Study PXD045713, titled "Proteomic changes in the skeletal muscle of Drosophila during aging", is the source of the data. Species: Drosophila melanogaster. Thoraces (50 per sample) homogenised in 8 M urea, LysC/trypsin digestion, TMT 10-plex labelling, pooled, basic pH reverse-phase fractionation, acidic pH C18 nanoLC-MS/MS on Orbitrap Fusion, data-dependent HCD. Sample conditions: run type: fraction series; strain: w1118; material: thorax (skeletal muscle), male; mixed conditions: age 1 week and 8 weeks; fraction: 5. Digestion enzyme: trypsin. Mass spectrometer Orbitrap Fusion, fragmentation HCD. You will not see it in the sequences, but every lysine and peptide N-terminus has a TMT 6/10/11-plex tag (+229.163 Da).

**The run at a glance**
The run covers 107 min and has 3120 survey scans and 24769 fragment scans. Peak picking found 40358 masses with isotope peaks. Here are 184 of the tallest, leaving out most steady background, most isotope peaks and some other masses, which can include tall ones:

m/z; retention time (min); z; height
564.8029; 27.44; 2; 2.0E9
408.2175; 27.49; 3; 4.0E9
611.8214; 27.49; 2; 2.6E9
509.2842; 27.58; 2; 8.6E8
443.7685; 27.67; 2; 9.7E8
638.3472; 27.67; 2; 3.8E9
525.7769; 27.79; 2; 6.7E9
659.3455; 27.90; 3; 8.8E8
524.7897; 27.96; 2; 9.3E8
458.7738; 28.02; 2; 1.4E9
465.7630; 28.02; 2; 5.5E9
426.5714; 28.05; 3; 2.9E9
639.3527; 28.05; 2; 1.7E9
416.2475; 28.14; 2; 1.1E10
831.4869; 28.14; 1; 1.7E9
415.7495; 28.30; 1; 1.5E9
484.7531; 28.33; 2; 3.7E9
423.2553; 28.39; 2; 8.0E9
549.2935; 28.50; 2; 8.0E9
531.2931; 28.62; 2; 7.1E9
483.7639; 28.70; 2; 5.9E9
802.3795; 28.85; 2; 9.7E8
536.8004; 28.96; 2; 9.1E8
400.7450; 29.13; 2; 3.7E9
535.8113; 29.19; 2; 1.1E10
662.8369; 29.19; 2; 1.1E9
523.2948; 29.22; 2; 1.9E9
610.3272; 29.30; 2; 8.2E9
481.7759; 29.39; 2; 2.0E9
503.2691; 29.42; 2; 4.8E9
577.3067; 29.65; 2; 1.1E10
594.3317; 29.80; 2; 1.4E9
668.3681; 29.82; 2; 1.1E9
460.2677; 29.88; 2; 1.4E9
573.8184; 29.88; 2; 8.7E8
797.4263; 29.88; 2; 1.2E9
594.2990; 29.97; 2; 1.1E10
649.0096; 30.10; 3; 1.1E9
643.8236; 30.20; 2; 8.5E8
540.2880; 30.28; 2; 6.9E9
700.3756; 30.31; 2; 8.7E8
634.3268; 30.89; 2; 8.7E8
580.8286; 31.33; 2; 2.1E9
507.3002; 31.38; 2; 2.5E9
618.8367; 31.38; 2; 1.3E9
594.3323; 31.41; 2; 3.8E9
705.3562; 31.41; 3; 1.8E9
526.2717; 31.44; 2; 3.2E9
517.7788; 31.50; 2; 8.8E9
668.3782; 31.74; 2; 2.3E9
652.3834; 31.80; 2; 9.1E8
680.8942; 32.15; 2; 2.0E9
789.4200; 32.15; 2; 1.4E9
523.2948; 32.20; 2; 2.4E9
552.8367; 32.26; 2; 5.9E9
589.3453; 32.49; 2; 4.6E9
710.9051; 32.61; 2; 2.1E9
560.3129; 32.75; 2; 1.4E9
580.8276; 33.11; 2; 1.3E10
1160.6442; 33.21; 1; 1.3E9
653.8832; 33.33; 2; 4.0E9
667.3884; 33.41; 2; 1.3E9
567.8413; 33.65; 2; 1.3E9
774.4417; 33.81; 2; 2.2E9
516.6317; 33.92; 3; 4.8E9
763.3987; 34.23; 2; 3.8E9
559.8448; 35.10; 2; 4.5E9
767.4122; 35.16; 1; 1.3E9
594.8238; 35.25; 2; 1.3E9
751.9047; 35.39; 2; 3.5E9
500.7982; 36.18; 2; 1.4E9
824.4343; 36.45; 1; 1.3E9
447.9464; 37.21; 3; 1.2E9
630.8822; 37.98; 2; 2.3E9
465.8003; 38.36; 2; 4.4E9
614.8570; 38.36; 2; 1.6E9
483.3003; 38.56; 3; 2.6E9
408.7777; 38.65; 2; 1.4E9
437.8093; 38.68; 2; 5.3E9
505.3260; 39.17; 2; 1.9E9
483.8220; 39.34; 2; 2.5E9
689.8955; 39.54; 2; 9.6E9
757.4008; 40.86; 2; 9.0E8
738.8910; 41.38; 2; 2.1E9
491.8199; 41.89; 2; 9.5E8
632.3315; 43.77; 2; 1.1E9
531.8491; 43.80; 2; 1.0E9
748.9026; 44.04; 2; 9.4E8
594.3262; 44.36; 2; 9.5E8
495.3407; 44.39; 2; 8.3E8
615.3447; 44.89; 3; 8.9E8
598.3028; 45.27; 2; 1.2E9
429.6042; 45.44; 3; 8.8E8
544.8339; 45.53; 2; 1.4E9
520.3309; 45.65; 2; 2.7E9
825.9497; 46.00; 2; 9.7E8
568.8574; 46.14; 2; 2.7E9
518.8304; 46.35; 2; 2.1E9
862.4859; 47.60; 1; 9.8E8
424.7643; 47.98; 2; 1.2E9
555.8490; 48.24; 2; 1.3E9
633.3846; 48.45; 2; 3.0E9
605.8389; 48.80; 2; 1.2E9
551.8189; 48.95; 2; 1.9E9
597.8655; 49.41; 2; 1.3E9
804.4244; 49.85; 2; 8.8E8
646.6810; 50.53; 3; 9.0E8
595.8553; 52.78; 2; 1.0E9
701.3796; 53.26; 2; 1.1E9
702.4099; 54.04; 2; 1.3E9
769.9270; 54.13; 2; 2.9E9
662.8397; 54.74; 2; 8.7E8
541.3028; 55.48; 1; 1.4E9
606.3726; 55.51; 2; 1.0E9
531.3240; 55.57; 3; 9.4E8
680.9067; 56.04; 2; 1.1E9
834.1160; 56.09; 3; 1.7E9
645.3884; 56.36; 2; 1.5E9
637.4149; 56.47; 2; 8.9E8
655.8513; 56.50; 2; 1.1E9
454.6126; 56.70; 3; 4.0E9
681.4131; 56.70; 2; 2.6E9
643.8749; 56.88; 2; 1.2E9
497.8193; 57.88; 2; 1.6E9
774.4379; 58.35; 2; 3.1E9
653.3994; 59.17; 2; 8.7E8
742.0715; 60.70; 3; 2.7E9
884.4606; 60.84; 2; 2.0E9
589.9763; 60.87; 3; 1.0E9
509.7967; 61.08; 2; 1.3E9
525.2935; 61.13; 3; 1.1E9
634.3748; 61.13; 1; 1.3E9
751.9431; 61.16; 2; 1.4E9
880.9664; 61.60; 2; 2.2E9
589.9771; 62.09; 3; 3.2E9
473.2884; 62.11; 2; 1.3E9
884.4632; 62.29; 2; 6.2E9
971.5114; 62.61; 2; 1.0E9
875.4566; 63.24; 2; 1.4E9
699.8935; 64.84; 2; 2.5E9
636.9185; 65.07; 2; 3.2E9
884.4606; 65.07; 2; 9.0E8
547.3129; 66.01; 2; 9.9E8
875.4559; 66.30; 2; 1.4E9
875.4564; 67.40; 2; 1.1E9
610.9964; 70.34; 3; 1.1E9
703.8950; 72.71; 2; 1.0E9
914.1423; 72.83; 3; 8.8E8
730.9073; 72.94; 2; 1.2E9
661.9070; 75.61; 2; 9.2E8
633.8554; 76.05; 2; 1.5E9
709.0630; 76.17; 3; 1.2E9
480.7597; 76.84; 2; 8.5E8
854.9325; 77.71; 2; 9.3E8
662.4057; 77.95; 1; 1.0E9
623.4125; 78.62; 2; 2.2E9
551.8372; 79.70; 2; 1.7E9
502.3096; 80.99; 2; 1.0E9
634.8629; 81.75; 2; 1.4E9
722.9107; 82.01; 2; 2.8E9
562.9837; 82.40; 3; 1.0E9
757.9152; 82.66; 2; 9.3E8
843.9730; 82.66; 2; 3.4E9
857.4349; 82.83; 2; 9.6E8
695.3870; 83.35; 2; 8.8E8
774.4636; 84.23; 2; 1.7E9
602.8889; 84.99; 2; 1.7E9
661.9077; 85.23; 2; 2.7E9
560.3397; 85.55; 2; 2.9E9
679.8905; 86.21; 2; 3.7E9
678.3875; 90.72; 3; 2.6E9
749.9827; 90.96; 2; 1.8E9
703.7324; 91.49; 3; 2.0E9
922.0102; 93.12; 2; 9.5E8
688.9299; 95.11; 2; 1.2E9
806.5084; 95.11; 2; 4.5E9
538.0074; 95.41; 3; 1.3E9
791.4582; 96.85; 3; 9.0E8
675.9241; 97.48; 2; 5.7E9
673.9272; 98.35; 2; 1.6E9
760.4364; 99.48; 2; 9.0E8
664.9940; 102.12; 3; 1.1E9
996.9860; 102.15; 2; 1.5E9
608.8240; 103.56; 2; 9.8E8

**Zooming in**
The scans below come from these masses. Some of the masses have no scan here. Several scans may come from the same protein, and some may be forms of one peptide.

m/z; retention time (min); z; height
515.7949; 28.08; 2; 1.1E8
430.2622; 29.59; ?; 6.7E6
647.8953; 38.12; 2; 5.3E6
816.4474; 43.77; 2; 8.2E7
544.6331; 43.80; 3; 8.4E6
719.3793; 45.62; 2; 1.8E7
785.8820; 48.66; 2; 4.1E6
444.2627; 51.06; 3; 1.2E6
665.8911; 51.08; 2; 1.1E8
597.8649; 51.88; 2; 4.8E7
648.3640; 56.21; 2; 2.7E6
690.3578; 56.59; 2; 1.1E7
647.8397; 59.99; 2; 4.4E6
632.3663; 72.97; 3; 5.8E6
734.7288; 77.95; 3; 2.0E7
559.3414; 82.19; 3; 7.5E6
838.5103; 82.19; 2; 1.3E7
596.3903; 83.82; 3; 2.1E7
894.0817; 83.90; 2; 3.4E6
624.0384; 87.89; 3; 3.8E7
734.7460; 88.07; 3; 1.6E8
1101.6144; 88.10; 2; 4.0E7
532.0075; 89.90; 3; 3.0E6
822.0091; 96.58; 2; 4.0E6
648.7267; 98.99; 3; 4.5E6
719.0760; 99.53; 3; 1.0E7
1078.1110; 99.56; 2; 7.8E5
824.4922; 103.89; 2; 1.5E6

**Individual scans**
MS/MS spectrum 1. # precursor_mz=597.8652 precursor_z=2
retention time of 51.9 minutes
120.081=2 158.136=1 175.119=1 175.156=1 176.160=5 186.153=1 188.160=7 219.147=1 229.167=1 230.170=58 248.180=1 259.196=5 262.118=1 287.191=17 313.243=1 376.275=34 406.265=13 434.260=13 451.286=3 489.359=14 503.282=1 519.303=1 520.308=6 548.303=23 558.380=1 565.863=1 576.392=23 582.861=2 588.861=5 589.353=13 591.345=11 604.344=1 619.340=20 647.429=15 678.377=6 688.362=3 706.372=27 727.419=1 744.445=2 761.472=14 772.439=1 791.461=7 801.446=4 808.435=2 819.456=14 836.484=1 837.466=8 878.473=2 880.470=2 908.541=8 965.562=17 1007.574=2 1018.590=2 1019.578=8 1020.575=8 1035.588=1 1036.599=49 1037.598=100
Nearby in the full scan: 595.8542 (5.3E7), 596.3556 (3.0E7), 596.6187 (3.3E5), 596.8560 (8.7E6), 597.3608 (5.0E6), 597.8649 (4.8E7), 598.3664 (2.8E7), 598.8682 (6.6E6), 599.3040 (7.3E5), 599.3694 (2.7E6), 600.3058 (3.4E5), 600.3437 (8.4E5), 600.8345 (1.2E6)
Ranking:
* GFNASLK, 0.99
Protein: RE37361p (Sardh, Q8IGS5)
Annotation: 120.08 is immonium F, 230.17 is whole tag, 259.20 is a1, 262.12 is FN internal, 287.19 is b1, 376.28 is y1, 406.27 is a2, 434.26 is b2, 489.36 is y2, 520.31 is a3, 548.30 is b3, 558.38 is y3-18, 576.39 is y3, 588.86 is precursor-18^2, 589.35 is precursor-17^2, 591.35 is a4, 619.34 is b4, 647.43 is y4, 678.38 is a5, 688.36 is b5-18, 706.37 is b5, 744.45 is y5-17, 761.47 is y5, 791.46 is a6, 801.45 is b6-18, 819.46 is b6, 908.54 is y6

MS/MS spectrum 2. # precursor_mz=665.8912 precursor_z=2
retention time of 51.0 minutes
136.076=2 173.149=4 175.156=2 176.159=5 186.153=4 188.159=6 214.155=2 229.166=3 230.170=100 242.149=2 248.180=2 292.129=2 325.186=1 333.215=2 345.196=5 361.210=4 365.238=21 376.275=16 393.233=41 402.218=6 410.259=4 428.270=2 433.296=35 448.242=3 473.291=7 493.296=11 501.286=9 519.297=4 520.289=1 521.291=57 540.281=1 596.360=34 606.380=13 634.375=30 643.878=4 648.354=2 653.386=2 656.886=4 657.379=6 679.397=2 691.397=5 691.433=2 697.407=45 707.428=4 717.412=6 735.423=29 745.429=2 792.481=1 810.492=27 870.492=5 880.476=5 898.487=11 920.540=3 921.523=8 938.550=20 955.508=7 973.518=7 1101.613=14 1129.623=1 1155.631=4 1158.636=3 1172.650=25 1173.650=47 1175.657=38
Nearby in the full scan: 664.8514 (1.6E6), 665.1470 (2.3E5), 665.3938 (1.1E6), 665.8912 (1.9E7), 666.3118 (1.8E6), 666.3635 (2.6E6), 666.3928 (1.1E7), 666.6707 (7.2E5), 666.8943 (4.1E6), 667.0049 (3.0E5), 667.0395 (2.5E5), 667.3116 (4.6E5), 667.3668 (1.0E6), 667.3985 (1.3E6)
Ranking:
* YQLTYGK, 0.99
Protein: Glutamate synthase [NADH] (Glts, M9NFH8)
Annotation: 136.08 is immonium Y, 214.16 is QL-28 internal, 230.17 is whole tag, 242.15 is QL internal, 365.24 is a1, 376.28 is y1, 393.23 is b1, 433.30 is y2, 493.30 is a2, 521.29 is b2, 596.36 is y3, 606.38 is a3, 634.38 is b3, 656.89 is precursor-18^2, 657.38 is precursor-17^2, 679.40 is y4-18, 697.41 is y4, 707.43 is a4, 717.41 is b4-18, 735.42 is b4, 792.48 is y5-18, 810.49 is y5, 870.49 is a5, 880.48 is b5-18, 898.49 is b5, 920.54 is y6-18, 921.52 is y6-17, 938.55 is y6, 955.51 is b6

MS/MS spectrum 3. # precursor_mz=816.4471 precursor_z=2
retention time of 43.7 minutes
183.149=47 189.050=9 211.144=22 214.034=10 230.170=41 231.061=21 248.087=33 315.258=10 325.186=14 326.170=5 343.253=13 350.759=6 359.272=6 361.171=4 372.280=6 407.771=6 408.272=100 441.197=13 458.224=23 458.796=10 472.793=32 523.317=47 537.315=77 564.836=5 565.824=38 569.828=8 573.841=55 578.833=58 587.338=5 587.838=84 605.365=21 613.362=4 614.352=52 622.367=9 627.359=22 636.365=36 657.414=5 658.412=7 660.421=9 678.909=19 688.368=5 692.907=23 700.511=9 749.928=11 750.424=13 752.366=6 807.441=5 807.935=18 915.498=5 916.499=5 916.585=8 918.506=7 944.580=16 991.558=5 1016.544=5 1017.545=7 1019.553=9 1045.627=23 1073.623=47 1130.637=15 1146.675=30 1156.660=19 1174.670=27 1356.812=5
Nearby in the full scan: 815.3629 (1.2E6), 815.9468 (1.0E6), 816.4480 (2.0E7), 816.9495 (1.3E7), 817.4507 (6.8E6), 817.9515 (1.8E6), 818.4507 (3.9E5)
Ranking:
* IKDEETPIND, 0.99
Protein: GH01773p (Tsp42Ej, Q7K3Z2)
Annotation: 183.15 is PI-28 internal, 211.14 is PI internal, 230.17 is whole tag, 231.06 is y2-17, 248.09 is y2, 315.26 is a1, 325.19 is PIN internal, 343.25 is b1, 361.17 is y3, 441.20 is y4-17, 458.22 is y4, 537.32 is b5^2, 578.83 is b6-18^2, 587.84 is b6^2, 627.36 is b7-18^2, 636.37 is b7^2, 692.91 is b8^2, 700.51 is b2, 749.93 is b9^2, 750.42 is b9^2 M+1, 807.44 is precursor-18^2, 807.94 is precursor-17^2, 916.59 is a4, 944.58 is b4, 1045.63 is a5, 1073.62 is b5, 1146.68 is a6, 1156.66 is b6-18, 1174.67 is b6

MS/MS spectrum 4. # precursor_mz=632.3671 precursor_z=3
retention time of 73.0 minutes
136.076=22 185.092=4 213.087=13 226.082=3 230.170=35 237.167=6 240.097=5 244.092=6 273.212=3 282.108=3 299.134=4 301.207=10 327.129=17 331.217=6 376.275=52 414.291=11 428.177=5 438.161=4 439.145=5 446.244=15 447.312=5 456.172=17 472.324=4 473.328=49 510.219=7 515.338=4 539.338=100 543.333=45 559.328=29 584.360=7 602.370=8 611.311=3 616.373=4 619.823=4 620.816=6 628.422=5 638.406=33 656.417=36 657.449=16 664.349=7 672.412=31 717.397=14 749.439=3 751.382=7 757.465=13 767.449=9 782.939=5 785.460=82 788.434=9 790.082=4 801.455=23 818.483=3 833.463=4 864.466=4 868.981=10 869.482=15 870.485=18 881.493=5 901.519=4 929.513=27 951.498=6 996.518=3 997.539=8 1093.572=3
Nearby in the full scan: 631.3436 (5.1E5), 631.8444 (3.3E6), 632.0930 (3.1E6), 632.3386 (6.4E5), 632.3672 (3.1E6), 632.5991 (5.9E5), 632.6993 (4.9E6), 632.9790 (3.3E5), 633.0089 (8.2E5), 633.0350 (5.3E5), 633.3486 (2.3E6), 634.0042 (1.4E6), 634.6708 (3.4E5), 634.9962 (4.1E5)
Ranking:
* TFGESISMRPLAK, 0.85
Protein: Voltage-dependent calcium channel type D subunit alpha-1 (Ca-alpha1D, Q24270)
Annotation: 230.17 is whole tag, 331.22 is b1, 376.28 is y1, 447.31 is y2, 611.31 is b9-17^2, 616.37 is y9^2, 619.82 is b9^2, 657.45 is y4, 664.35 is b4, 751.38 is b5, 782.94 is y12^2, 864.47 is b6, 951.50 is b7

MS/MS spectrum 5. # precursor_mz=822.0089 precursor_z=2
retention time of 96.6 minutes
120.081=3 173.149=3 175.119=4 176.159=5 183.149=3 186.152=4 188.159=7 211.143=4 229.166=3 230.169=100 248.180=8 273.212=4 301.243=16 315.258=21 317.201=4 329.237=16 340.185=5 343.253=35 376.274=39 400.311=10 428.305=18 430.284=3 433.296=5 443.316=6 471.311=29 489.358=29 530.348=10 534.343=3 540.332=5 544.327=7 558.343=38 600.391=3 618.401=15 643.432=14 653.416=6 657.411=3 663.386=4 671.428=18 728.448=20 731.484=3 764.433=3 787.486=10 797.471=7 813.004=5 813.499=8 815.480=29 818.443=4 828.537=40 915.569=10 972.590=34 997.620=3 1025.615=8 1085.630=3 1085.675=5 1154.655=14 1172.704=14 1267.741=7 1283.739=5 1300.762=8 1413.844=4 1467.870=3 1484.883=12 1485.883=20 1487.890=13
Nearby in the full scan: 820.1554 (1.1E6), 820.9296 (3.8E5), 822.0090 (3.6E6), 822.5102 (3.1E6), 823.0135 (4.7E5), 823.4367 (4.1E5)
Ranking:
* LQSIGSPLELK, 0.99
Protein: Engulfment ABC transporter in the ovary, isoform B (Eato, Q0E8Q7)
Annotation: 183.15 is PL-28 internal, 211.14 is PL internal, 230.17 is whole tag, 315.26 is a1, 340.19 is PLE internal, 343.25 is b1, 376.27 is y1, 443.32 is a2, 471.31 is b2, 489.36 is y2, 530.35 is a3, 540.33 is b3-18, 558.34 is b3, 600.39 is y3-18, 618.40 is y3, 643.43 is a4, 653.42 is b4-18, 671.43 is b4, 728.45 is b5, 731.48 is y4, 787.49 is a6, 797.47 is b6-18, 813.00 is precursor-18^2, 813.50 is precursor-17^2, 815.48 is b6, 828.54 is y5, 915.57 is y6, 972.59 is y7, 997.62 is a8, 1025.62 is b8, 1085.68 is y8, 1154.66 is b9, 1172.70 is y9, 1267.74 is b10, 1283.74 is y10-17, 1300.76 is y10

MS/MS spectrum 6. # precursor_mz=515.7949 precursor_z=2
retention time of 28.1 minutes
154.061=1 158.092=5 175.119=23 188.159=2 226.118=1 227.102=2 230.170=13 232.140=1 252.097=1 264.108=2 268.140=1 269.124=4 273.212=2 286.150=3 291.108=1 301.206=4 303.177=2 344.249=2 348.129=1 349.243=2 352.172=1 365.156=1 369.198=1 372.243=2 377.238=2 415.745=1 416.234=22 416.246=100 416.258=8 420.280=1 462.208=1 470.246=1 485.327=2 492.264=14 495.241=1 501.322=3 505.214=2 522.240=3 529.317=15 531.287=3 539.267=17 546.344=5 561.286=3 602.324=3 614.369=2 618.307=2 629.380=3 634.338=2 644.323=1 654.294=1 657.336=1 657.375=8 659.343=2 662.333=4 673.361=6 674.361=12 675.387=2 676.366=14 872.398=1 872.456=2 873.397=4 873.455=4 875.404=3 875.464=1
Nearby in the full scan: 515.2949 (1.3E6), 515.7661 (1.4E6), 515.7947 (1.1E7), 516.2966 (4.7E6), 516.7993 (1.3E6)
Ranking:
* AAIENQR, 0.90
Protein: RE37361p (Sardh, Q8IGS5)
Annotation: 158.09 is y1-17, 175.12 is y1, 230.17 is whole tag, 273.21 is a1, 286.15 is y2-17, 301.21 is b1, 303.18 is y2, 344.25 is a2, 372.24 is b2, 485.33 is b3, 614.37 is b4, 659.34 is y5

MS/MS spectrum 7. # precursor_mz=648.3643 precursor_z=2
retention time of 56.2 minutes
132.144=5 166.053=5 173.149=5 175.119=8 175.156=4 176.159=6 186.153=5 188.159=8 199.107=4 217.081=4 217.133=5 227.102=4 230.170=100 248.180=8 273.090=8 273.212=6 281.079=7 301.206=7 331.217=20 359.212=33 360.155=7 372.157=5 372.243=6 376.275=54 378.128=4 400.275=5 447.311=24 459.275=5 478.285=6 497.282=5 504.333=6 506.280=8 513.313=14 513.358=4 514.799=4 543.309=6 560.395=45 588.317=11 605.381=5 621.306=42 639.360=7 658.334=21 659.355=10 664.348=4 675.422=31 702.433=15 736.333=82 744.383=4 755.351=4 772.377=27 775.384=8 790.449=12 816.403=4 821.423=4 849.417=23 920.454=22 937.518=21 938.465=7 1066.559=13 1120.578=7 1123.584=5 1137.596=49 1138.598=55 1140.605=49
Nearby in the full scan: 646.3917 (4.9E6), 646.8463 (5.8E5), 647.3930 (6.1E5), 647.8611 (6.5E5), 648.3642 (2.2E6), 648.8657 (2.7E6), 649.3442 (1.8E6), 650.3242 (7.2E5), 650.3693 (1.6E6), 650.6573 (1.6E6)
Ranking:
* EFDDLAK, 0.99
Protein: Glutamate synthase [NADH] (Glts, M9NFH8)
Annotation: 230.17 is whole tag, 331.22 is a1, 359.21 is b1, 376.28 is y1, 378.13 is FDD internal, 447.31 is y2, 478.29 is a2, 506.28 is b2, 560.40 is y3, 621.31 is b3, 639.36 is precursor-18^2, 675.42 is y4, 736.33 is b4, 790.45 is y5, 821.42 is a5, 849.42 is b5, 920.45 is b6, 937.52 is y6

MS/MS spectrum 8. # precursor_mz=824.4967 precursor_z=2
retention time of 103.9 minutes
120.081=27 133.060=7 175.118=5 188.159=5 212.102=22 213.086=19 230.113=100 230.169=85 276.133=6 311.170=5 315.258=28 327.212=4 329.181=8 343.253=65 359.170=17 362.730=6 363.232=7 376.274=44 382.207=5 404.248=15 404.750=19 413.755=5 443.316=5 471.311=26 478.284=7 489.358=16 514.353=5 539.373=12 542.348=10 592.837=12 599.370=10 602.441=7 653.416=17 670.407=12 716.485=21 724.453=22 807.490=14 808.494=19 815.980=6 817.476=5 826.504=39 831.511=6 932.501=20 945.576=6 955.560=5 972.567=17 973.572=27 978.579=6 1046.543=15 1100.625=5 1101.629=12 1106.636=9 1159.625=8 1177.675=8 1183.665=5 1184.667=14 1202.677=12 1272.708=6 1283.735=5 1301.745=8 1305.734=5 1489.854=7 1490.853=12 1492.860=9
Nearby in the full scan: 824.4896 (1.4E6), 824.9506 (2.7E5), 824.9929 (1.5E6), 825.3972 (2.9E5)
Ranking:
* LQAGAFDNLLK, 0.99
Protein: Common Dpr-interacting protein (cDIP, Q9VDD5)
Annotation: 120.08 is immonium F, 230.17 is whole tag, 276.13 is GAF internal, 315.26 is a1, 343.25 is b1, 376.27 is y1, 443.32 is a2, 471.31 is b2, 489.36 is y2, 514.35 is a3, 542.35 is b3, 599.37 is b4, 602.44 is y3, 670.41 is b5, 716.49 is y4, 815.98 is precursor-17^2, 817.48 is b6, 831.51 is y5, 932.50 is b7, 978.58 is y6, 1046.54 is b8, 1106.64 is y8, 1159.63 is b9, 1177.68 is y9, 1272.71 is b10, 1305.73 is y10

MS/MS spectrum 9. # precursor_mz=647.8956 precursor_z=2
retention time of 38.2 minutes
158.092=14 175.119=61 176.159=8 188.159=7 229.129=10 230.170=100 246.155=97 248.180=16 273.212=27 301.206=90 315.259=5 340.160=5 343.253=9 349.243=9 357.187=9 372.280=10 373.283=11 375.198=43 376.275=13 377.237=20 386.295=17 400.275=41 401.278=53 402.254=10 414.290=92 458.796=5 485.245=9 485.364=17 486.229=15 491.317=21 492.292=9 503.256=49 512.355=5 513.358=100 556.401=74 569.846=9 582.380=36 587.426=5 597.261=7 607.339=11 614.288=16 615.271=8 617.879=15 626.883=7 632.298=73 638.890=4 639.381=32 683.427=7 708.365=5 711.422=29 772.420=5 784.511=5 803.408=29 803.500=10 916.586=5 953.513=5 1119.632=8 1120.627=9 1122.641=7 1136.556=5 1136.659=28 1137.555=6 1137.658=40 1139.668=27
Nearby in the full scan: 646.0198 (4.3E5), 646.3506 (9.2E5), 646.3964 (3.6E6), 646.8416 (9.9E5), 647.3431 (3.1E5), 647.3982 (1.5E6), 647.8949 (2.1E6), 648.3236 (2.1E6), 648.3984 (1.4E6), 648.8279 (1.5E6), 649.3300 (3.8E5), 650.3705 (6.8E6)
Ranking:
* KSEIFGR, 0.40
Protein: Probable trafficking protein particle complex subunit 2 (Trs20, Q9VUZ1), if the peptide is right
Annotation: 158.09 is y1-17, 175.12 is y1, 230.17 is whole tag, 458.80 is b4^2, 492.29 is y4, 587.43 is b1, 638.89 is precursor-18^2, 639.38 is precursor-17^2, 708.37 is y6, 803.50 is b3, 916.59 is b4

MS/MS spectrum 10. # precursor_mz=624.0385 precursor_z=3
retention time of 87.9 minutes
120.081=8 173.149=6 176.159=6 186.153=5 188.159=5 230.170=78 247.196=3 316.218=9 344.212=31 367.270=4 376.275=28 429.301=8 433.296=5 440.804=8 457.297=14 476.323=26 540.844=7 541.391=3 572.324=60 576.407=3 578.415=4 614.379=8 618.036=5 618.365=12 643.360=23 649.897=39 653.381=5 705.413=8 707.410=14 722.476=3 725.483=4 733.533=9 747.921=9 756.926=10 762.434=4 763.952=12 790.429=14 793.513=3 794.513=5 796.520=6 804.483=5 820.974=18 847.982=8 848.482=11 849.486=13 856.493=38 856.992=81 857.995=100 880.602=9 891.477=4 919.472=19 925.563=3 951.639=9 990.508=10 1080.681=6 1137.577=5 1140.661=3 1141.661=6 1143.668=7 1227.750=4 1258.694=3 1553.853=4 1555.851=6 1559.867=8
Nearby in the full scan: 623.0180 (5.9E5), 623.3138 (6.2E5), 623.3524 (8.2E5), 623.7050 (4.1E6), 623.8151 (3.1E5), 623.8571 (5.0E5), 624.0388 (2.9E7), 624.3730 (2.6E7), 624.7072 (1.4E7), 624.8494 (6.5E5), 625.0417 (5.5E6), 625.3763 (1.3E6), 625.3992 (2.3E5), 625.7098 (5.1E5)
Ranking:
* NLDAFEAFKK, 0.99
Protein: Glutamate synthase [NADH] (Glts, M9NFH8)
Annotation: 120.08 is immonium F, 230.17 is whole tag, 316.22 is a1, 344.21 is b1, 367.27 is y2^2, 376.28 is y1, 429.30 is a2, 440.80 is y3^2, 457.30 is b2, 476.32 is y4^2, 540.84 is y5^2, 572.32 is b3, 614.38 is y6^2, 618.04 is precursor-18^3, 618.37 is precursor-17^3, 643.36 is b4, 649.90 is y7^2, 705.41 is EAFK internal, 707.41 is y8^2, 733.53 is y2, 747.92 is b9^2, 762.43 is a5, 763.95 is y9^2, 790.43 is b5, 880.60 is y3, 891.48 is a6, 919.47 is b6, 951.64 is y4, 990.51 is b7, 1080.68 is y5, 1137.58 is b8, 1227.75 is y6

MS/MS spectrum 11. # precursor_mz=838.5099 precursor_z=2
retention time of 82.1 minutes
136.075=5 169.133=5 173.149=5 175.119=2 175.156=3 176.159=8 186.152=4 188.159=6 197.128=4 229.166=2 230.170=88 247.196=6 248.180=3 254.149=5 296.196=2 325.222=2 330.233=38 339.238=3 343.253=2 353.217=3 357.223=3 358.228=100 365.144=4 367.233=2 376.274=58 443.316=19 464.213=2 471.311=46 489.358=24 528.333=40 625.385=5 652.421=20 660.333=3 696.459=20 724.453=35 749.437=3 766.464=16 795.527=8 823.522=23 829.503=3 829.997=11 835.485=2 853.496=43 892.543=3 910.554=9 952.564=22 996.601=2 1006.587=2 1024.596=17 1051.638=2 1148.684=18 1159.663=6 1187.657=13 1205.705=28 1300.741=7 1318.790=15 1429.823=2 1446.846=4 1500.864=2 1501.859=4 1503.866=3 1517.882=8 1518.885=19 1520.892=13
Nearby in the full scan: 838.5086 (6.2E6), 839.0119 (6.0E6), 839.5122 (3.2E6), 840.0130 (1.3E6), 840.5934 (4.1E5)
Ranking:
* QLGPVVSNYIK, 0.99
Protein: Translation initiation factor eIF2B subunit epsilon (EG:86E4.1, O46090)
Annotation: 136.08 is immonium Y, 169.13 is PV-28 internal, 197.13 is PV internal, 230.17 is whole tag, 254.15 is GPV internal, 296.20 is PVV internal, 330.23 is a1, 353.22 is GPVV internal, 358.23 is b1, 365.14 is SNY internal, 367.23 is LGPV internal, 376.27 is y1, 443.32 is a2, 464.21 is VSNY internal, 471.31 is b2, 489.36 is y2, 528.33 is b3, 625.39 is b4, 652.42 is y3, 660.33 is PVVSNY internal, 696.46 is a5, 724.45 is b5, 749.44 is y4-17, 766.46 is y4, 795.53 is a6, 823.52 is b6, 829.50 is precursor-18^2, 830.00 is precursor-17^2, 835.49 is y5-18, 853.50 is y5, 892.54 is b7-18, 910.55 is b7, 952.56 is y6, 996.60 is a8, 1006.59 is b8-18, 1024.60 is b8, 1051.64 is y7, 1148.68 is y8, 1159.66 is a9, 1187.66 is b9, 1205.71 is y9, 1300.74 is b10, 1318.79 is y10

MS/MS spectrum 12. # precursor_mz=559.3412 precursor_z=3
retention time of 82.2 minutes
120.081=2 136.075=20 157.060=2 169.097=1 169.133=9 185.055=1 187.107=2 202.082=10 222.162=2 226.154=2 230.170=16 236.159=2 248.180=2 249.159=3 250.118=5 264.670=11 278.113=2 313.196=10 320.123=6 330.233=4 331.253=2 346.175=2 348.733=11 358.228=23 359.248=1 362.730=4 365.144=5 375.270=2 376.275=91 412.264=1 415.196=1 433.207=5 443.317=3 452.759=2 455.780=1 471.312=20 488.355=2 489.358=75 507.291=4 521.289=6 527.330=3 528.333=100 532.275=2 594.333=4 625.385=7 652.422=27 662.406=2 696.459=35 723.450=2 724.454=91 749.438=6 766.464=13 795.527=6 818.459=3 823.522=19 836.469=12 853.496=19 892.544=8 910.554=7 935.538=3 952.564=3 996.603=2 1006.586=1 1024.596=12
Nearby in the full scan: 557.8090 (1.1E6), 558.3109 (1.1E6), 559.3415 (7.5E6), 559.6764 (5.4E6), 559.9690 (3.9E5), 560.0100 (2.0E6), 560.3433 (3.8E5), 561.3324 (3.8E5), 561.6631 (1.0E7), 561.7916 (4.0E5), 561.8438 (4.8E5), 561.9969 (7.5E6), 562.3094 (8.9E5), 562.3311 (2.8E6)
Same neutral mass as scan 11, at another charge and at about the same time. Recurring here: scan 11's b7, b8, y1, y2, y3, y4, y5 and y6.
Ranking:
* QLGPVVSNYIK, 0.99
Protein: Translation initiation factor eIF2B subunit epsilon (EG:86E4.1, O46090)
Annotation: 136.08 is immonium Y, 169.10 is VS-18 internal, 187.11 is VS internal, 202.08 is SN internal, 230.17 is whole tag, 250.12 is NY-28 internal, 278.11 is NY internal, 330.23 is a1, 358.23 is b1, 359.25 is y1-17, 365.14 is SNY internal, 376.28 is y1, 443.32 is a2, 471.31 is b2, 489.36 is y2, 528.33 is b3, 625.39 is b4, 652.42 is y3, 696.46 is a5, 724.45 is b5, 749.44 is y4-17, 766.46 is y4, 795.53 is a6, 823.52 is b6, 836.47 is y5-17, 853.50 is y5, 892.54 is b7-18, 910.55 is b7, 935.54 is y6-17, 952.56 is y6, 996.60 is a8, 1006.59 is b8-18, 1024.60 is b8

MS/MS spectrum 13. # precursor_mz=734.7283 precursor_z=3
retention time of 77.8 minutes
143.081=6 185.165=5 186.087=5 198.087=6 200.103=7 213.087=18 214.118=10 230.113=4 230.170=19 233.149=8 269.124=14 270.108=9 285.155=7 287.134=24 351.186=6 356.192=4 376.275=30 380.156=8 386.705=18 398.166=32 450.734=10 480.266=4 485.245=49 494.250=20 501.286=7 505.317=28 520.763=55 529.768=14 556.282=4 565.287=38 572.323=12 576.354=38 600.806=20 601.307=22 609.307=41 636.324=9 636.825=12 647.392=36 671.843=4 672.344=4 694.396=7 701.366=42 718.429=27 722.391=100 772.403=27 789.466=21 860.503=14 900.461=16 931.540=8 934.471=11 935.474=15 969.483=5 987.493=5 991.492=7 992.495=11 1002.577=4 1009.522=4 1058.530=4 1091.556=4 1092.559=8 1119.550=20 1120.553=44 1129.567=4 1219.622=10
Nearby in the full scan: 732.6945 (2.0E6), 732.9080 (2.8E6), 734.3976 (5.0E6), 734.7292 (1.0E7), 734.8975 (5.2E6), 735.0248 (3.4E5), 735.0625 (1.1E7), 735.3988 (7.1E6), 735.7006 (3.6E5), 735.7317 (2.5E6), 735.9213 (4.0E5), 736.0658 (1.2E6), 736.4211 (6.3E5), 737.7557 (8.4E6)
Ranking:
* AAEAEAQSAAAAAAAAAAEK, 0.99
Protein: Eukaryotic translation initiation factor 5B (eIF5B, Q9NJH7)
Annotation: 214.12 is AAA internal, 230.11 is SAA internal, 230.17 is whole tag, 269.12 is AQS-18 internal, 285.16 is AAAA internal, 287.13 is AQS internal, 376.28 is y1, 501.29 is b3, 505.32 is y2, 572.32 is b4, 576.35 is y3, 647.39 is y4, 701.37 is b5, 718.43 is y5, 772.40 is b6, 789.47 is y6, 860.50 is y7, 900.46 is b7, 931.54 is y8, 969.48 is b8-18, 987.49 is b8, 1002.58 is y9, 1058.53 is b9, 1129.57 is b10

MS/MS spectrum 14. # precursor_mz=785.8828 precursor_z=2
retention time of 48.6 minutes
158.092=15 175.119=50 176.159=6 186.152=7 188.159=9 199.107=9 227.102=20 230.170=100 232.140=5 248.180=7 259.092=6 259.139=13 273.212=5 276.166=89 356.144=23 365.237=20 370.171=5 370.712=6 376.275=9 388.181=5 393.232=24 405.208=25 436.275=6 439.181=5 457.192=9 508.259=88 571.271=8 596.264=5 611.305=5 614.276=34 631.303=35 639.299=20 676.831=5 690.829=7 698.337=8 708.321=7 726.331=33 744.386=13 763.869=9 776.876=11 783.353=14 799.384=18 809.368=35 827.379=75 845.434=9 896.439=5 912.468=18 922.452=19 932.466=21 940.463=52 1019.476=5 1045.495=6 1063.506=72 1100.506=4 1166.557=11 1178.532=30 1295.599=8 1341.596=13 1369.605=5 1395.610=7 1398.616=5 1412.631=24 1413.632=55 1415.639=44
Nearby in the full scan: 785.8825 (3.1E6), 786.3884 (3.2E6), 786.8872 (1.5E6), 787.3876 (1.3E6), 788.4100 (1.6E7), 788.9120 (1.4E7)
Ranking:
* YDMSTLPEETR, 0.99
Protein: LD44506p (Tbc1d22, Q95RC5)
Annotation: 158.09 is y1-17, 175.12 is y1, 199.11 is PE-28 internal, 227.10 is PE internal, 230.17 is whole tag, 259.09 is EE internal, 259.14 is y2-17, 276.17 is y2, 356.14 is PEE internal, 365.24 is a1, 388.18 is y3-17, 393.23 is b1, 405.21 is y3, 457.19 is PEET internal, 508.26 is b2, 611.31 is a3, 614.28 is y5-17, 631.30 is y5, 639.30 is b3, 698.34 is a4, 708.32 is b4-18, 726.33 is b4, 744.39 is y6, 776.88 is precursor-18^2, 799.38 is a5, 809.37 is b5-18, 827.38 is b5, 845.43 is y7, 912.47 is a6, 922.45 is b6-18, 932.47 is y8, 940.46 is b6, 1045.50 is y9-18, 1063.51 is y9, 1166.56 is b8, 1178.53 is y10, 1295.60 is b9

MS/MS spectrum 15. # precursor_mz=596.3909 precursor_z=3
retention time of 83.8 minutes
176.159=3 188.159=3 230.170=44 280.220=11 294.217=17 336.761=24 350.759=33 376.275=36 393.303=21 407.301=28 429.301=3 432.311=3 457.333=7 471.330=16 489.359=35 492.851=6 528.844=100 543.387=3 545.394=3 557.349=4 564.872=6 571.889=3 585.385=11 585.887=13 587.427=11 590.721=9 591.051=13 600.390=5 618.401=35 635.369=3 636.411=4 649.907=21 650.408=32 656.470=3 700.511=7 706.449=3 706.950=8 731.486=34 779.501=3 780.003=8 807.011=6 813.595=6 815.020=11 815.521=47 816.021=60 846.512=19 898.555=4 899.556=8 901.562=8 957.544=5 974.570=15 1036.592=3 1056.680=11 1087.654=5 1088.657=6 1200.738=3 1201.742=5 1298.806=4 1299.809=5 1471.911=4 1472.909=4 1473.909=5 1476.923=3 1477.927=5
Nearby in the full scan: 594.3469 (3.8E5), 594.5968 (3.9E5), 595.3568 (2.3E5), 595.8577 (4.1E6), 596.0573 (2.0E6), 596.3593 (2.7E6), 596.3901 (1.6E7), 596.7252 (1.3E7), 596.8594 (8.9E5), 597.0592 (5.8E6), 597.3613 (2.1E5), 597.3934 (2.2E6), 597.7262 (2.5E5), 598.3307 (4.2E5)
Ranking:
* KLIQDIELK, 0.99
Protein: Glutamate synthase [NADH] (Glts, M9NFH8)
Annotation: 230.17 is whole tag, 294.22 is b1^2, 350.76 is b2^2, 376.28 is y1, 407.30 is b3^2, 471.33 is b4^2, 489.36 is y2, 528.84 is b5^2, 585.39 is b6^2, 585.89 is b6^2 M+1, 587.43 is b1, 590.72 is precursor-17^3, 591.05 is precursor-17^3 M+1, 600.39 is y3-18, 618.40 is y3, 649.91 is b7^2, 650.41 is b7^2 M+1, 700.51 is b2, 706.45 is b8^2, 731.49 is y4, 813.60 is b3, 846.51 is y5, 957.54 is y6-17, 974.57 is y6, 1056.68 is b5, 1087.65 is y7, 1088.66 is y7 M+1, 1200.74 is y8, 1201.74 is y8 M+1, 1298.81 is b7, 1299.81 is b7 M+1

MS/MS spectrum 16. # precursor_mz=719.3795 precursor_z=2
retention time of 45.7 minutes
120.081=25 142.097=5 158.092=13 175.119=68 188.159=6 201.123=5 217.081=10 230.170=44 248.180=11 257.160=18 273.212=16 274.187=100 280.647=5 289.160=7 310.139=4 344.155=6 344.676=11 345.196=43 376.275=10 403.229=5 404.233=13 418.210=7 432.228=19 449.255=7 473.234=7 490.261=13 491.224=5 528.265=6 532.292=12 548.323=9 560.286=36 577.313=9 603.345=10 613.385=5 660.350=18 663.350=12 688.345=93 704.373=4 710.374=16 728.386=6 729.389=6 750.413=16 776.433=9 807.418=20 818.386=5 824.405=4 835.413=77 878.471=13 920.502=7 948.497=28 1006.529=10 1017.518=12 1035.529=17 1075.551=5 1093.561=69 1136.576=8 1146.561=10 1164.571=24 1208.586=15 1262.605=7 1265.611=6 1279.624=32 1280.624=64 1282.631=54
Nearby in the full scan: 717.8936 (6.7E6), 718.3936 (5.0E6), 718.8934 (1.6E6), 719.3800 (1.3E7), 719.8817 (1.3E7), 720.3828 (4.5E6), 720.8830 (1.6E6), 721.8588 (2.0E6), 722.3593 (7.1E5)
Ranking:
* DSQQFISEVR, 0.99
Protein: Nuclear RNA export factor 1 (sbr, Q9U1H9)
Annotation: 120.08 is immonium F, 158.09 is y1-17, 175.12 is y1, 201.12 is IS internal, 217.08 is SE internal, 230.17 is whole tag, 257.16 is y2-17, 274.19 is y2, 344.16 is SQQ internal, 345.20 is b1, 403.23 is y3, 404.23 is a2, 432.23 is b2, 473.23 is y4-17, 490.26 is y4, 491.22 is SQQF internal, 532.29 is a3, 560.29 is b3, 603.35 is y5, 660.35 is a4, 688.35 is b4, 710.37 is precursor-18^2, 750.41 is y6, 807.42 is a5, 818.39 is b5-17, 835.41 is b5, 878.47 is y7, 920.50 is a6, 948.50 is b6, 1006.53 is y8, 1017.52 is b7-18, 1035.53 is b7, 1075.55 is y9-18, 1093.56 is y9, 1136.58 is a8, 1146.56 is b8-18, 1164.57 is b8

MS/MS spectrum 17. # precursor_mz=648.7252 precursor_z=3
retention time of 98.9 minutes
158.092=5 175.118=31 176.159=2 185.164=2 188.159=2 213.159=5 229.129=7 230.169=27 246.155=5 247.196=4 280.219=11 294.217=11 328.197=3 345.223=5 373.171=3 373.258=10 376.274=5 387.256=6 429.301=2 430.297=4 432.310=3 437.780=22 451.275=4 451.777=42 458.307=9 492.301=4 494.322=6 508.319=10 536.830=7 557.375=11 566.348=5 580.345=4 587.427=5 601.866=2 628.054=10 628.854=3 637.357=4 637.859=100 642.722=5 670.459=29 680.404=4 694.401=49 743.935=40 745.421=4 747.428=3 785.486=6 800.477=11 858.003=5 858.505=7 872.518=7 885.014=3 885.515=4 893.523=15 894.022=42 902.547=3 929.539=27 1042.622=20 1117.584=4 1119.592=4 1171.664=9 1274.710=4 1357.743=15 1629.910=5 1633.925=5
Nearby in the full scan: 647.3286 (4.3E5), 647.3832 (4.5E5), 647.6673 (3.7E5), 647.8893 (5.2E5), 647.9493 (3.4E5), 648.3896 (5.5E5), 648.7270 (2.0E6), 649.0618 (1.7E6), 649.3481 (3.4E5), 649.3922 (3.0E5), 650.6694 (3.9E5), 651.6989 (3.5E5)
Ranking:
* KWELGSDIVLVAR, 0.99
Protein: Eukaryotic translation initiation factor 3 subunit D-1 (eIF3d1, Q9VCK0)
Annotation: 158.09 is y1-17, 175.12 is y1, 185.16 is IV-28 internal, 213.16 is IV internal, 229.13 is y2-17, 230.17 is whole tag, 246.16 is y2, 294.22 is b1^2, 328.20 is y3-17, 345.22 is y3, 373.17 is LGSD internal, 387.26 is b2^2, 451.78 is b3^2, 458.31 is y4, 508.32 is b4^2, 536.83 is b5^2, 557.38 is y5, 580.35 is b6^2, 587.43 is b1, 628.85 is b7-18^2, 637.86 is b7^2, 642.72 is precursor-18^3, 670.46 is y6, 694.40 is b8^2, 743.94 is b9^2, 785.49 is y7, 800.48 is b10^2, 872.52 is y8, 902.55 is b3, 929.54 is y9, 1042.62 is y10, 1171.66 is y11, 1274.71 is b7, 1357.74 is y12

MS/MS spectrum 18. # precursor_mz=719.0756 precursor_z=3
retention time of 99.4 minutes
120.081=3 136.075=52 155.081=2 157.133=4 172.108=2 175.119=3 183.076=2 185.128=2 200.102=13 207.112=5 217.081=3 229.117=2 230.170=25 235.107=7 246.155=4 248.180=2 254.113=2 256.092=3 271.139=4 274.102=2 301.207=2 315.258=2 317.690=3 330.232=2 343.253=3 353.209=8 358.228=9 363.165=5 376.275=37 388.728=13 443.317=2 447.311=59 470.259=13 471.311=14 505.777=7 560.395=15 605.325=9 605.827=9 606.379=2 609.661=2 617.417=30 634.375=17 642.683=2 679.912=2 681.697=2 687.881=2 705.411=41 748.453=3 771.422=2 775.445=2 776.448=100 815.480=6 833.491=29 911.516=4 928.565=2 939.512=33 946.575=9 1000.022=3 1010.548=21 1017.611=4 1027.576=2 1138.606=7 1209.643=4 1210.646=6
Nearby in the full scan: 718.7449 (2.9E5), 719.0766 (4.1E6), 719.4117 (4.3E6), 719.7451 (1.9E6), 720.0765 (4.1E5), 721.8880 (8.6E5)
Ranking:
* QIYAAYAQAIDTGIAK, 0.99
Protein: Glutamate synthase [NADH] (Glts, M9NFH8)
Annotation: 136.08 is immonium Y, 157.13 is AI-28 internal, 172.11 is AQ-28 internal, 185.13 is AI internal, 200.10 is AQ internal, 207.11 is YA-28 internal, 217.08 is DT internal, 229.12 is ID internal, 230.17 is whole tag, 235.11 is YA internal, 256.09 is DTG-18 internal, 271.14 is AQA internal, 274.10 is DTG internal, 330.23 is a1, 358.23 is b1, 363.17 is YAQ internal, 376.28 is y1, 443.32 is a2, 447.31 is y2, 471.31 is b2, 560.40 is y3, 606.38 is a3, 617.42 is y4, 634.38 is b3, 705.41 is b4, 748.45 is a5, 776.45 is b5, 815.48 is y6-18, 833.49 is y6, 911.52 is a6, 928.57 is y7-18, 939.51 is b6, 946.58 is y7, 1010.55 is b7, 1017.61 is y8, 1138.61 is b8, 1209.64 is b9, 1210.65 is b9 M+1

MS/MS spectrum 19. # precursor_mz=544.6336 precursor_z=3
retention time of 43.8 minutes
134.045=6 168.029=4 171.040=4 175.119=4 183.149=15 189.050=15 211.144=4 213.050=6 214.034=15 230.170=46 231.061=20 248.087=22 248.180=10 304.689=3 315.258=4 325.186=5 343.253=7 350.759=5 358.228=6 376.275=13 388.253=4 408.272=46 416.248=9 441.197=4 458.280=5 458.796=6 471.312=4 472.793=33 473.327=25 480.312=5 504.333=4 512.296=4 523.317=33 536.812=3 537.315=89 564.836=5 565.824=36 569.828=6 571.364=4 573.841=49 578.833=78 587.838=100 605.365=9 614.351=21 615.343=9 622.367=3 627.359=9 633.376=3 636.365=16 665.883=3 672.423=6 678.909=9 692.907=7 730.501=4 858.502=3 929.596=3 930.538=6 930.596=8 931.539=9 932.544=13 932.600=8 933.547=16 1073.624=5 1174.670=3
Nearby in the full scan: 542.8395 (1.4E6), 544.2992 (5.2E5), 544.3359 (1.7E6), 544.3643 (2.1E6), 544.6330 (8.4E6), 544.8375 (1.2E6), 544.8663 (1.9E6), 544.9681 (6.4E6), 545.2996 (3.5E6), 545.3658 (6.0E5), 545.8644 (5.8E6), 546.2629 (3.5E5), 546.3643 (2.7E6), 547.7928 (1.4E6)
Same neutral mass as scan 3, at another charge and at about the same time. Recurring here: that scan's b1, b5, b5^2, b6, b6^2, b7^2, b8^2 and y2.
Ranking:
* IKDEETPIND, 0.99
Protein: GH01773p (Tsp42Ej, Q7K3Z2)
Annotation: 134.05 is y1, 183.15 is PI-28 internal, 211.14 is PI internal, 230.17 is whole tag, 231.06 is y2-17, 248.09 is y2, 315.26 is a1, 325.19 is PIN internal, 343.25 is b1, 350.76 is b2^2, 408.27 is b3^2, 441.20 is y4-17, 472.79 is b4^2, 537.32 is b5^2, 578.83 is b6-18^2, 587.84 is b6^2, 627.36 is b7-18^2, 636.37 is b7^2, 692.91 is b8^2, 1073.62 is b5, 1174.67 is b6

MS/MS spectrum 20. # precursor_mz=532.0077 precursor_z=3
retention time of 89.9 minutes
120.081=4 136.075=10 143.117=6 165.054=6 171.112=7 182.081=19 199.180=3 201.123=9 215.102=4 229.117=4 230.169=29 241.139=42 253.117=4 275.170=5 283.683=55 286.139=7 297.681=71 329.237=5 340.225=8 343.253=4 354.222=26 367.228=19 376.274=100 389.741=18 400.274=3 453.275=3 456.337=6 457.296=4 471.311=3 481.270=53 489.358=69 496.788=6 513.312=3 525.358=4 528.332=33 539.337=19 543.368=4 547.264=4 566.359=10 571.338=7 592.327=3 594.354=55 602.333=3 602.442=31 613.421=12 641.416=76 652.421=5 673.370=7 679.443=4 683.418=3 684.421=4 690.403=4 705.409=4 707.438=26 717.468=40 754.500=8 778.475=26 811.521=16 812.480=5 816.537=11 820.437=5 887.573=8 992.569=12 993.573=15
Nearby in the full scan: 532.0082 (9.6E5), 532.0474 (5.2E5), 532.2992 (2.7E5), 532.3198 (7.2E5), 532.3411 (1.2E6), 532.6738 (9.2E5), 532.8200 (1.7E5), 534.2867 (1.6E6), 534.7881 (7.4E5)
Ranking:
* HNLLAVDLIK, 0.99
Protein: VWFC domain-containing protein (Dmel\CG13252, Q9VPC4)
Annotation: 143.12 is AV-28 internal, 171.11 is AV internal, 201.12 is DL-28 internal, 215.10 is VD internal, 229.12 is DL internal, 230.17 is whole tag, 241.14 is b2^2, 286.14 is AVD internal, 297.68 is b3^2, 354.22 is b4^2, 367.23 is b1, 376.27 is y1, 389.74 is b5^2, 453.28 is a2, 481.27 is b2, 489.36 is y2, 496.79 is b7^2, 566.36 is a3, 594.35 is b3, 602.44 is y3, 679.44 is a4, 707.44 is b4, 717.47 is y4, 778.48 is b5, 816.54 is y5, 887.57 is y6, 992.57 is b7, 993.57 is b7 M+1

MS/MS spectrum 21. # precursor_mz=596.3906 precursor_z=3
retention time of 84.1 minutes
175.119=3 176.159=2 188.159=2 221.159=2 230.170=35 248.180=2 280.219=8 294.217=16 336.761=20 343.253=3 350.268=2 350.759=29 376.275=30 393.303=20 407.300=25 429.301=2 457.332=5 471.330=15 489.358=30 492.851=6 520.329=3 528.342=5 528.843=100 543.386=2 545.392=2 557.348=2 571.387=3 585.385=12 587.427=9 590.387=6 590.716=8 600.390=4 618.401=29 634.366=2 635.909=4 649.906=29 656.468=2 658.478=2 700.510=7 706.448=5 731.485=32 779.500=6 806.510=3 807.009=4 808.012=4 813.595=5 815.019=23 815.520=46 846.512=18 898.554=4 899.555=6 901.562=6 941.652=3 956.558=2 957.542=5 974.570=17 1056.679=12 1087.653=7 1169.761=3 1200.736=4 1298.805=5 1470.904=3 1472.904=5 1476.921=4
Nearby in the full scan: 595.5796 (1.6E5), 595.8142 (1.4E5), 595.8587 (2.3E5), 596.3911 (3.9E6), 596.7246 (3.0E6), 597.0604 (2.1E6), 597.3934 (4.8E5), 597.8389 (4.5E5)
Same precursor as scan 15 and at about the same time. Recurring here: that scan's y1, y2, y3, y4, y5, y6, y7 and y8.
Ranking:
* KLIQDIELK, 0.99
Protein: Glutamate synthase [NADH] (Glts, M9NFH8)
Annotation: 230.17 is whole tag, 294.22 is b1^2, 350.76 is b2^2, 376.28 is y1, 407.30 is b3^2, 471.33 is b4^2, 489.36 is y2, 520.33 is b5-17^2, 528.84 is b5^2, 585.39 is b6^2, 587.43 is b1, 590.39 is precursor-18^3, 590.72 is precursor-17^3, 600.39 is y3-18, 618.40 is y3, 649.91 is b7^2, 700.51 is b2, 706.45 is b8^2, 731.49 is y4, 813.60 is b3, 846.51 is y5, 941.65 is b4, 956.56 is y6-18, 957.54 is y6-17, 974.57 is y6, 1056.68 is b5, 1087.65 is y7, 1169.76 is b6, 1200.74 is y8, 1298.81 is b7

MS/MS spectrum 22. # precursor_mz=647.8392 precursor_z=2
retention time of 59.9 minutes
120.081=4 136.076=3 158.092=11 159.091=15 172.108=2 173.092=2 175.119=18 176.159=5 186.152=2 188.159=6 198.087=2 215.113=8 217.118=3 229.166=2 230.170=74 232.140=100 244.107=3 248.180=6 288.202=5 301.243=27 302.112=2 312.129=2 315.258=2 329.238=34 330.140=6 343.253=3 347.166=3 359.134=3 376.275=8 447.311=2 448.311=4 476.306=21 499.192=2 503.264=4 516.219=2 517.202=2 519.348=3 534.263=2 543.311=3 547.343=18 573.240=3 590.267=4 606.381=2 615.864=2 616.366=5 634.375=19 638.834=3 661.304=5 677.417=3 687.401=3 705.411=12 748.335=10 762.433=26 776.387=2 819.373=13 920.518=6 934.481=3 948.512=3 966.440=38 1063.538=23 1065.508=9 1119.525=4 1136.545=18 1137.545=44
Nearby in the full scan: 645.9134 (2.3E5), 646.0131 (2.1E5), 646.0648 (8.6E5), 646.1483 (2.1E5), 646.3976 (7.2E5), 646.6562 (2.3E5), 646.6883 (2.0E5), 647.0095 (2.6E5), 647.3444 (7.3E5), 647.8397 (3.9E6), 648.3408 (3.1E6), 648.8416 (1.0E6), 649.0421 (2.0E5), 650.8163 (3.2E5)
Ranking:
* VFASAGWDGR, 0.99
Protein: IP10750p (betaG, Q1WWB7)
Annotation: 120.08 is immonium F, 158.09 is y1-17, 159.09 is immonium W, 175.12 is y1, 215.11 is y2-17, 230.17 is whole tag, 232.14 is y2, 244.11 is GW internal, 301.24 is a1, 302.11 is WD internal, 329.24 is b1, 330.14 is y3-17, 347.17 is y3, 359.13 is GWD internal, 448.31 is a2, 476.31 is b2, 516.22 is y4-17, 519.35 is a3, 547.34 is b3, 573.24 is y5-17, 590.27 is y5, 606.38 is a4, 616.37 is b4-18, 634.38 is b4, 638.83 is precursor-18^2, 661.30 is y6, 677.42 is a5, 687.40 is b5-18, 705.41 is b5, 748.34 is y7, 762.43 is b6, 819.37 is y8, 920.52 is a7, 948.51 is b7, 966.44 is y9, 1063.54 is b8

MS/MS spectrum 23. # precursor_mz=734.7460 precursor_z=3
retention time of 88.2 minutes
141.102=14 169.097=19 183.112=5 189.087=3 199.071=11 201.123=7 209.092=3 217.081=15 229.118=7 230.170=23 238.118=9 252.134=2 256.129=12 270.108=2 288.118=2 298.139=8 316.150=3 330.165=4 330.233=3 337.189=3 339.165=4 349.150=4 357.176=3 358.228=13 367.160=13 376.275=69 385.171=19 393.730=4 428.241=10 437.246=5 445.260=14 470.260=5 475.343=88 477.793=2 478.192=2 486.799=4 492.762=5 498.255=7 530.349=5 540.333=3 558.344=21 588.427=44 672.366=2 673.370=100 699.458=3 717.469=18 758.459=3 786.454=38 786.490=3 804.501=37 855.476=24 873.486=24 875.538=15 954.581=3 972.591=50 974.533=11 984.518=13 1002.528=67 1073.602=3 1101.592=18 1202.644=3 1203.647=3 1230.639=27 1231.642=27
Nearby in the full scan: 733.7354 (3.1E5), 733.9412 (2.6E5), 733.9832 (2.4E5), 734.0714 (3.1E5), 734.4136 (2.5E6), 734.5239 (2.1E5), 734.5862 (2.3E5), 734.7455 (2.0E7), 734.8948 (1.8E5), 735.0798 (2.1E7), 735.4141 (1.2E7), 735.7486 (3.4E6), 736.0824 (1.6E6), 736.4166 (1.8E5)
Ranking:
* QSIDISEVEPASEIVK, 0.99
Protein: Glutamate synthase [NADH] (Glts, M9NFH8)
Annotation: 141.10 is PA-28 internal, 169.10 is PA internal, 183.11 is SI-18 internal, 189.09 is SE-28 internal, 199.07 is SE-18 internal, 201.12 is SI internal, 217.08 is SE internal, 229.12 is ID internal, 230.17 is whole tag, 238.12 is PAS-18 internal, 256.13 is PAS internal, 270.11 is ASE-18 internal, 288.12 is ASE internal, 298.14 is EPA internal, 316.15 is SID internal, 330.17 is ISE internal, 330.23 is a1, 358.23 is b1, 376.28 is y1, 385.17 is EPAS internal, 445.26 is b2, 475.34 is y2, 477.79 is y7-18^2, 486.80 is y7^2, 498.26 is PASEI internal, 530.35 is a3, 540.33 is b3-18, 558.34 is b3, 588.43 is y3, 673.37 is b4, 699.46 is y4-18, 717.47 is y4, 758.46 is a5, 786.45 is b5, 786.49 is y5-18, 804.50 is y5, 855.48 is b6-18, 873.49 is b6, 875.54 is y6, 954.58 is y7-18, 972.59 is y7, 974.53 is a7, 984.52 is b7-18, 1002.53 is b7, 1073.60 is a8, 1101.59 is b8, 1202.64 is a9, 1203.65 is a9 M+1, 1230.64 is b9, 1231.64 is b9 M+1

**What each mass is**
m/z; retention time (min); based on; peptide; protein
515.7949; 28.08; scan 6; AAIENQR; Sardh
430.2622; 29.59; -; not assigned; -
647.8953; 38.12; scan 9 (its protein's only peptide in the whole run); KSEIFGR (only a guess); Trs20, if the peptide is right (rests on one peptide)
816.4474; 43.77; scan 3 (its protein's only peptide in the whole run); IKDEETPIND; Tsp42Ej (rests on one peptide)
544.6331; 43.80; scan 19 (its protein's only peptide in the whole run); IKDEETPIND; Tsp42Ej (rests on one peptide)
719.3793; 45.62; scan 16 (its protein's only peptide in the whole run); DSQQFISEVR; sbr (rests on one peptide)
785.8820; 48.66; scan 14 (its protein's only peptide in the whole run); YDMSTLPEETR; Tbc1d22 (rests on one peptide)
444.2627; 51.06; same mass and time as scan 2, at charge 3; YQLTYGK; Glts
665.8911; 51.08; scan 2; YQLTYGK; Glts
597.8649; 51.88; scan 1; GFNASLK; Sardh
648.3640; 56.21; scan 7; EFDDLAK; Glts
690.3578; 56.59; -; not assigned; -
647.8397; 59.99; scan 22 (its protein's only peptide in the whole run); VFASAGWDGR; betaG (rests on one peptide)
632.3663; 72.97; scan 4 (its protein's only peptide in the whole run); TFGESISMRPLAK; Ca-alpha1D (rests on one peptide)
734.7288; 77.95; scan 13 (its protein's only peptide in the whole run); AAEAEAQSAAAAAAAAAAEK; eIF5B (rests on one peptide)
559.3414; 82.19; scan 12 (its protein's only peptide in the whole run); QLGPVVSNYIK; EG:86E4.1 (rests on one peptide)
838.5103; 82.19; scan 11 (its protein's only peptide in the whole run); QLGPVVSNYIK; EG:86E4.1 (rests on one peptide)
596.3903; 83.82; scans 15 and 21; KLIQDIELK; Glts
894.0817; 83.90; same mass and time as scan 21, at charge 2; KLIQDIELK; Glts
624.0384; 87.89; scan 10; NLDAFEAFKK; Glts
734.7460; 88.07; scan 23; QSIDISEVEPASEIVK; Glts
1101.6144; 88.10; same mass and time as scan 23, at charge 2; QSIDISEVEPASEIVK; Glts
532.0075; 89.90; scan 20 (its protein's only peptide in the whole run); HNLLAVDLIK; VWFC domain-containing protein (Q9VPC4) (rests on one peptide)
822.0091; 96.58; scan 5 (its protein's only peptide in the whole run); LQSIGSPLELK; Eato (rests on one peptide)
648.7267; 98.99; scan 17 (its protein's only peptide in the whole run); KWELGSDIVLVAR; eIF3d1 (rests on one peptide)
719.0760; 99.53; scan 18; QIYAAYAQAIDTGIAK; Glts
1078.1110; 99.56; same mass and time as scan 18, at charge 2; QIYAAYAQAIDTGIAK; Glts
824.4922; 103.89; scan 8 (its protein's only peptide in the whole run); LQAGAFDNLLK; cDIP (rests on one peptide)

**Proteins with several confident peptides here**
- Scans 1 and 6: 2 peptides of RE37361p (Sardh, Q8IGS5). These scans cover residues 650-656 and 792-798 of its 907 residues.
- Scans 2, 7, 10, 15, 18, 21 and 23: 6 peptides of Glutamate synthase [NADH] (Glts, M9NFH8). These scans cover residues 177-183, 484-492, 788-803, 859-865, 906-915 and 937-952 of its 2115 residues.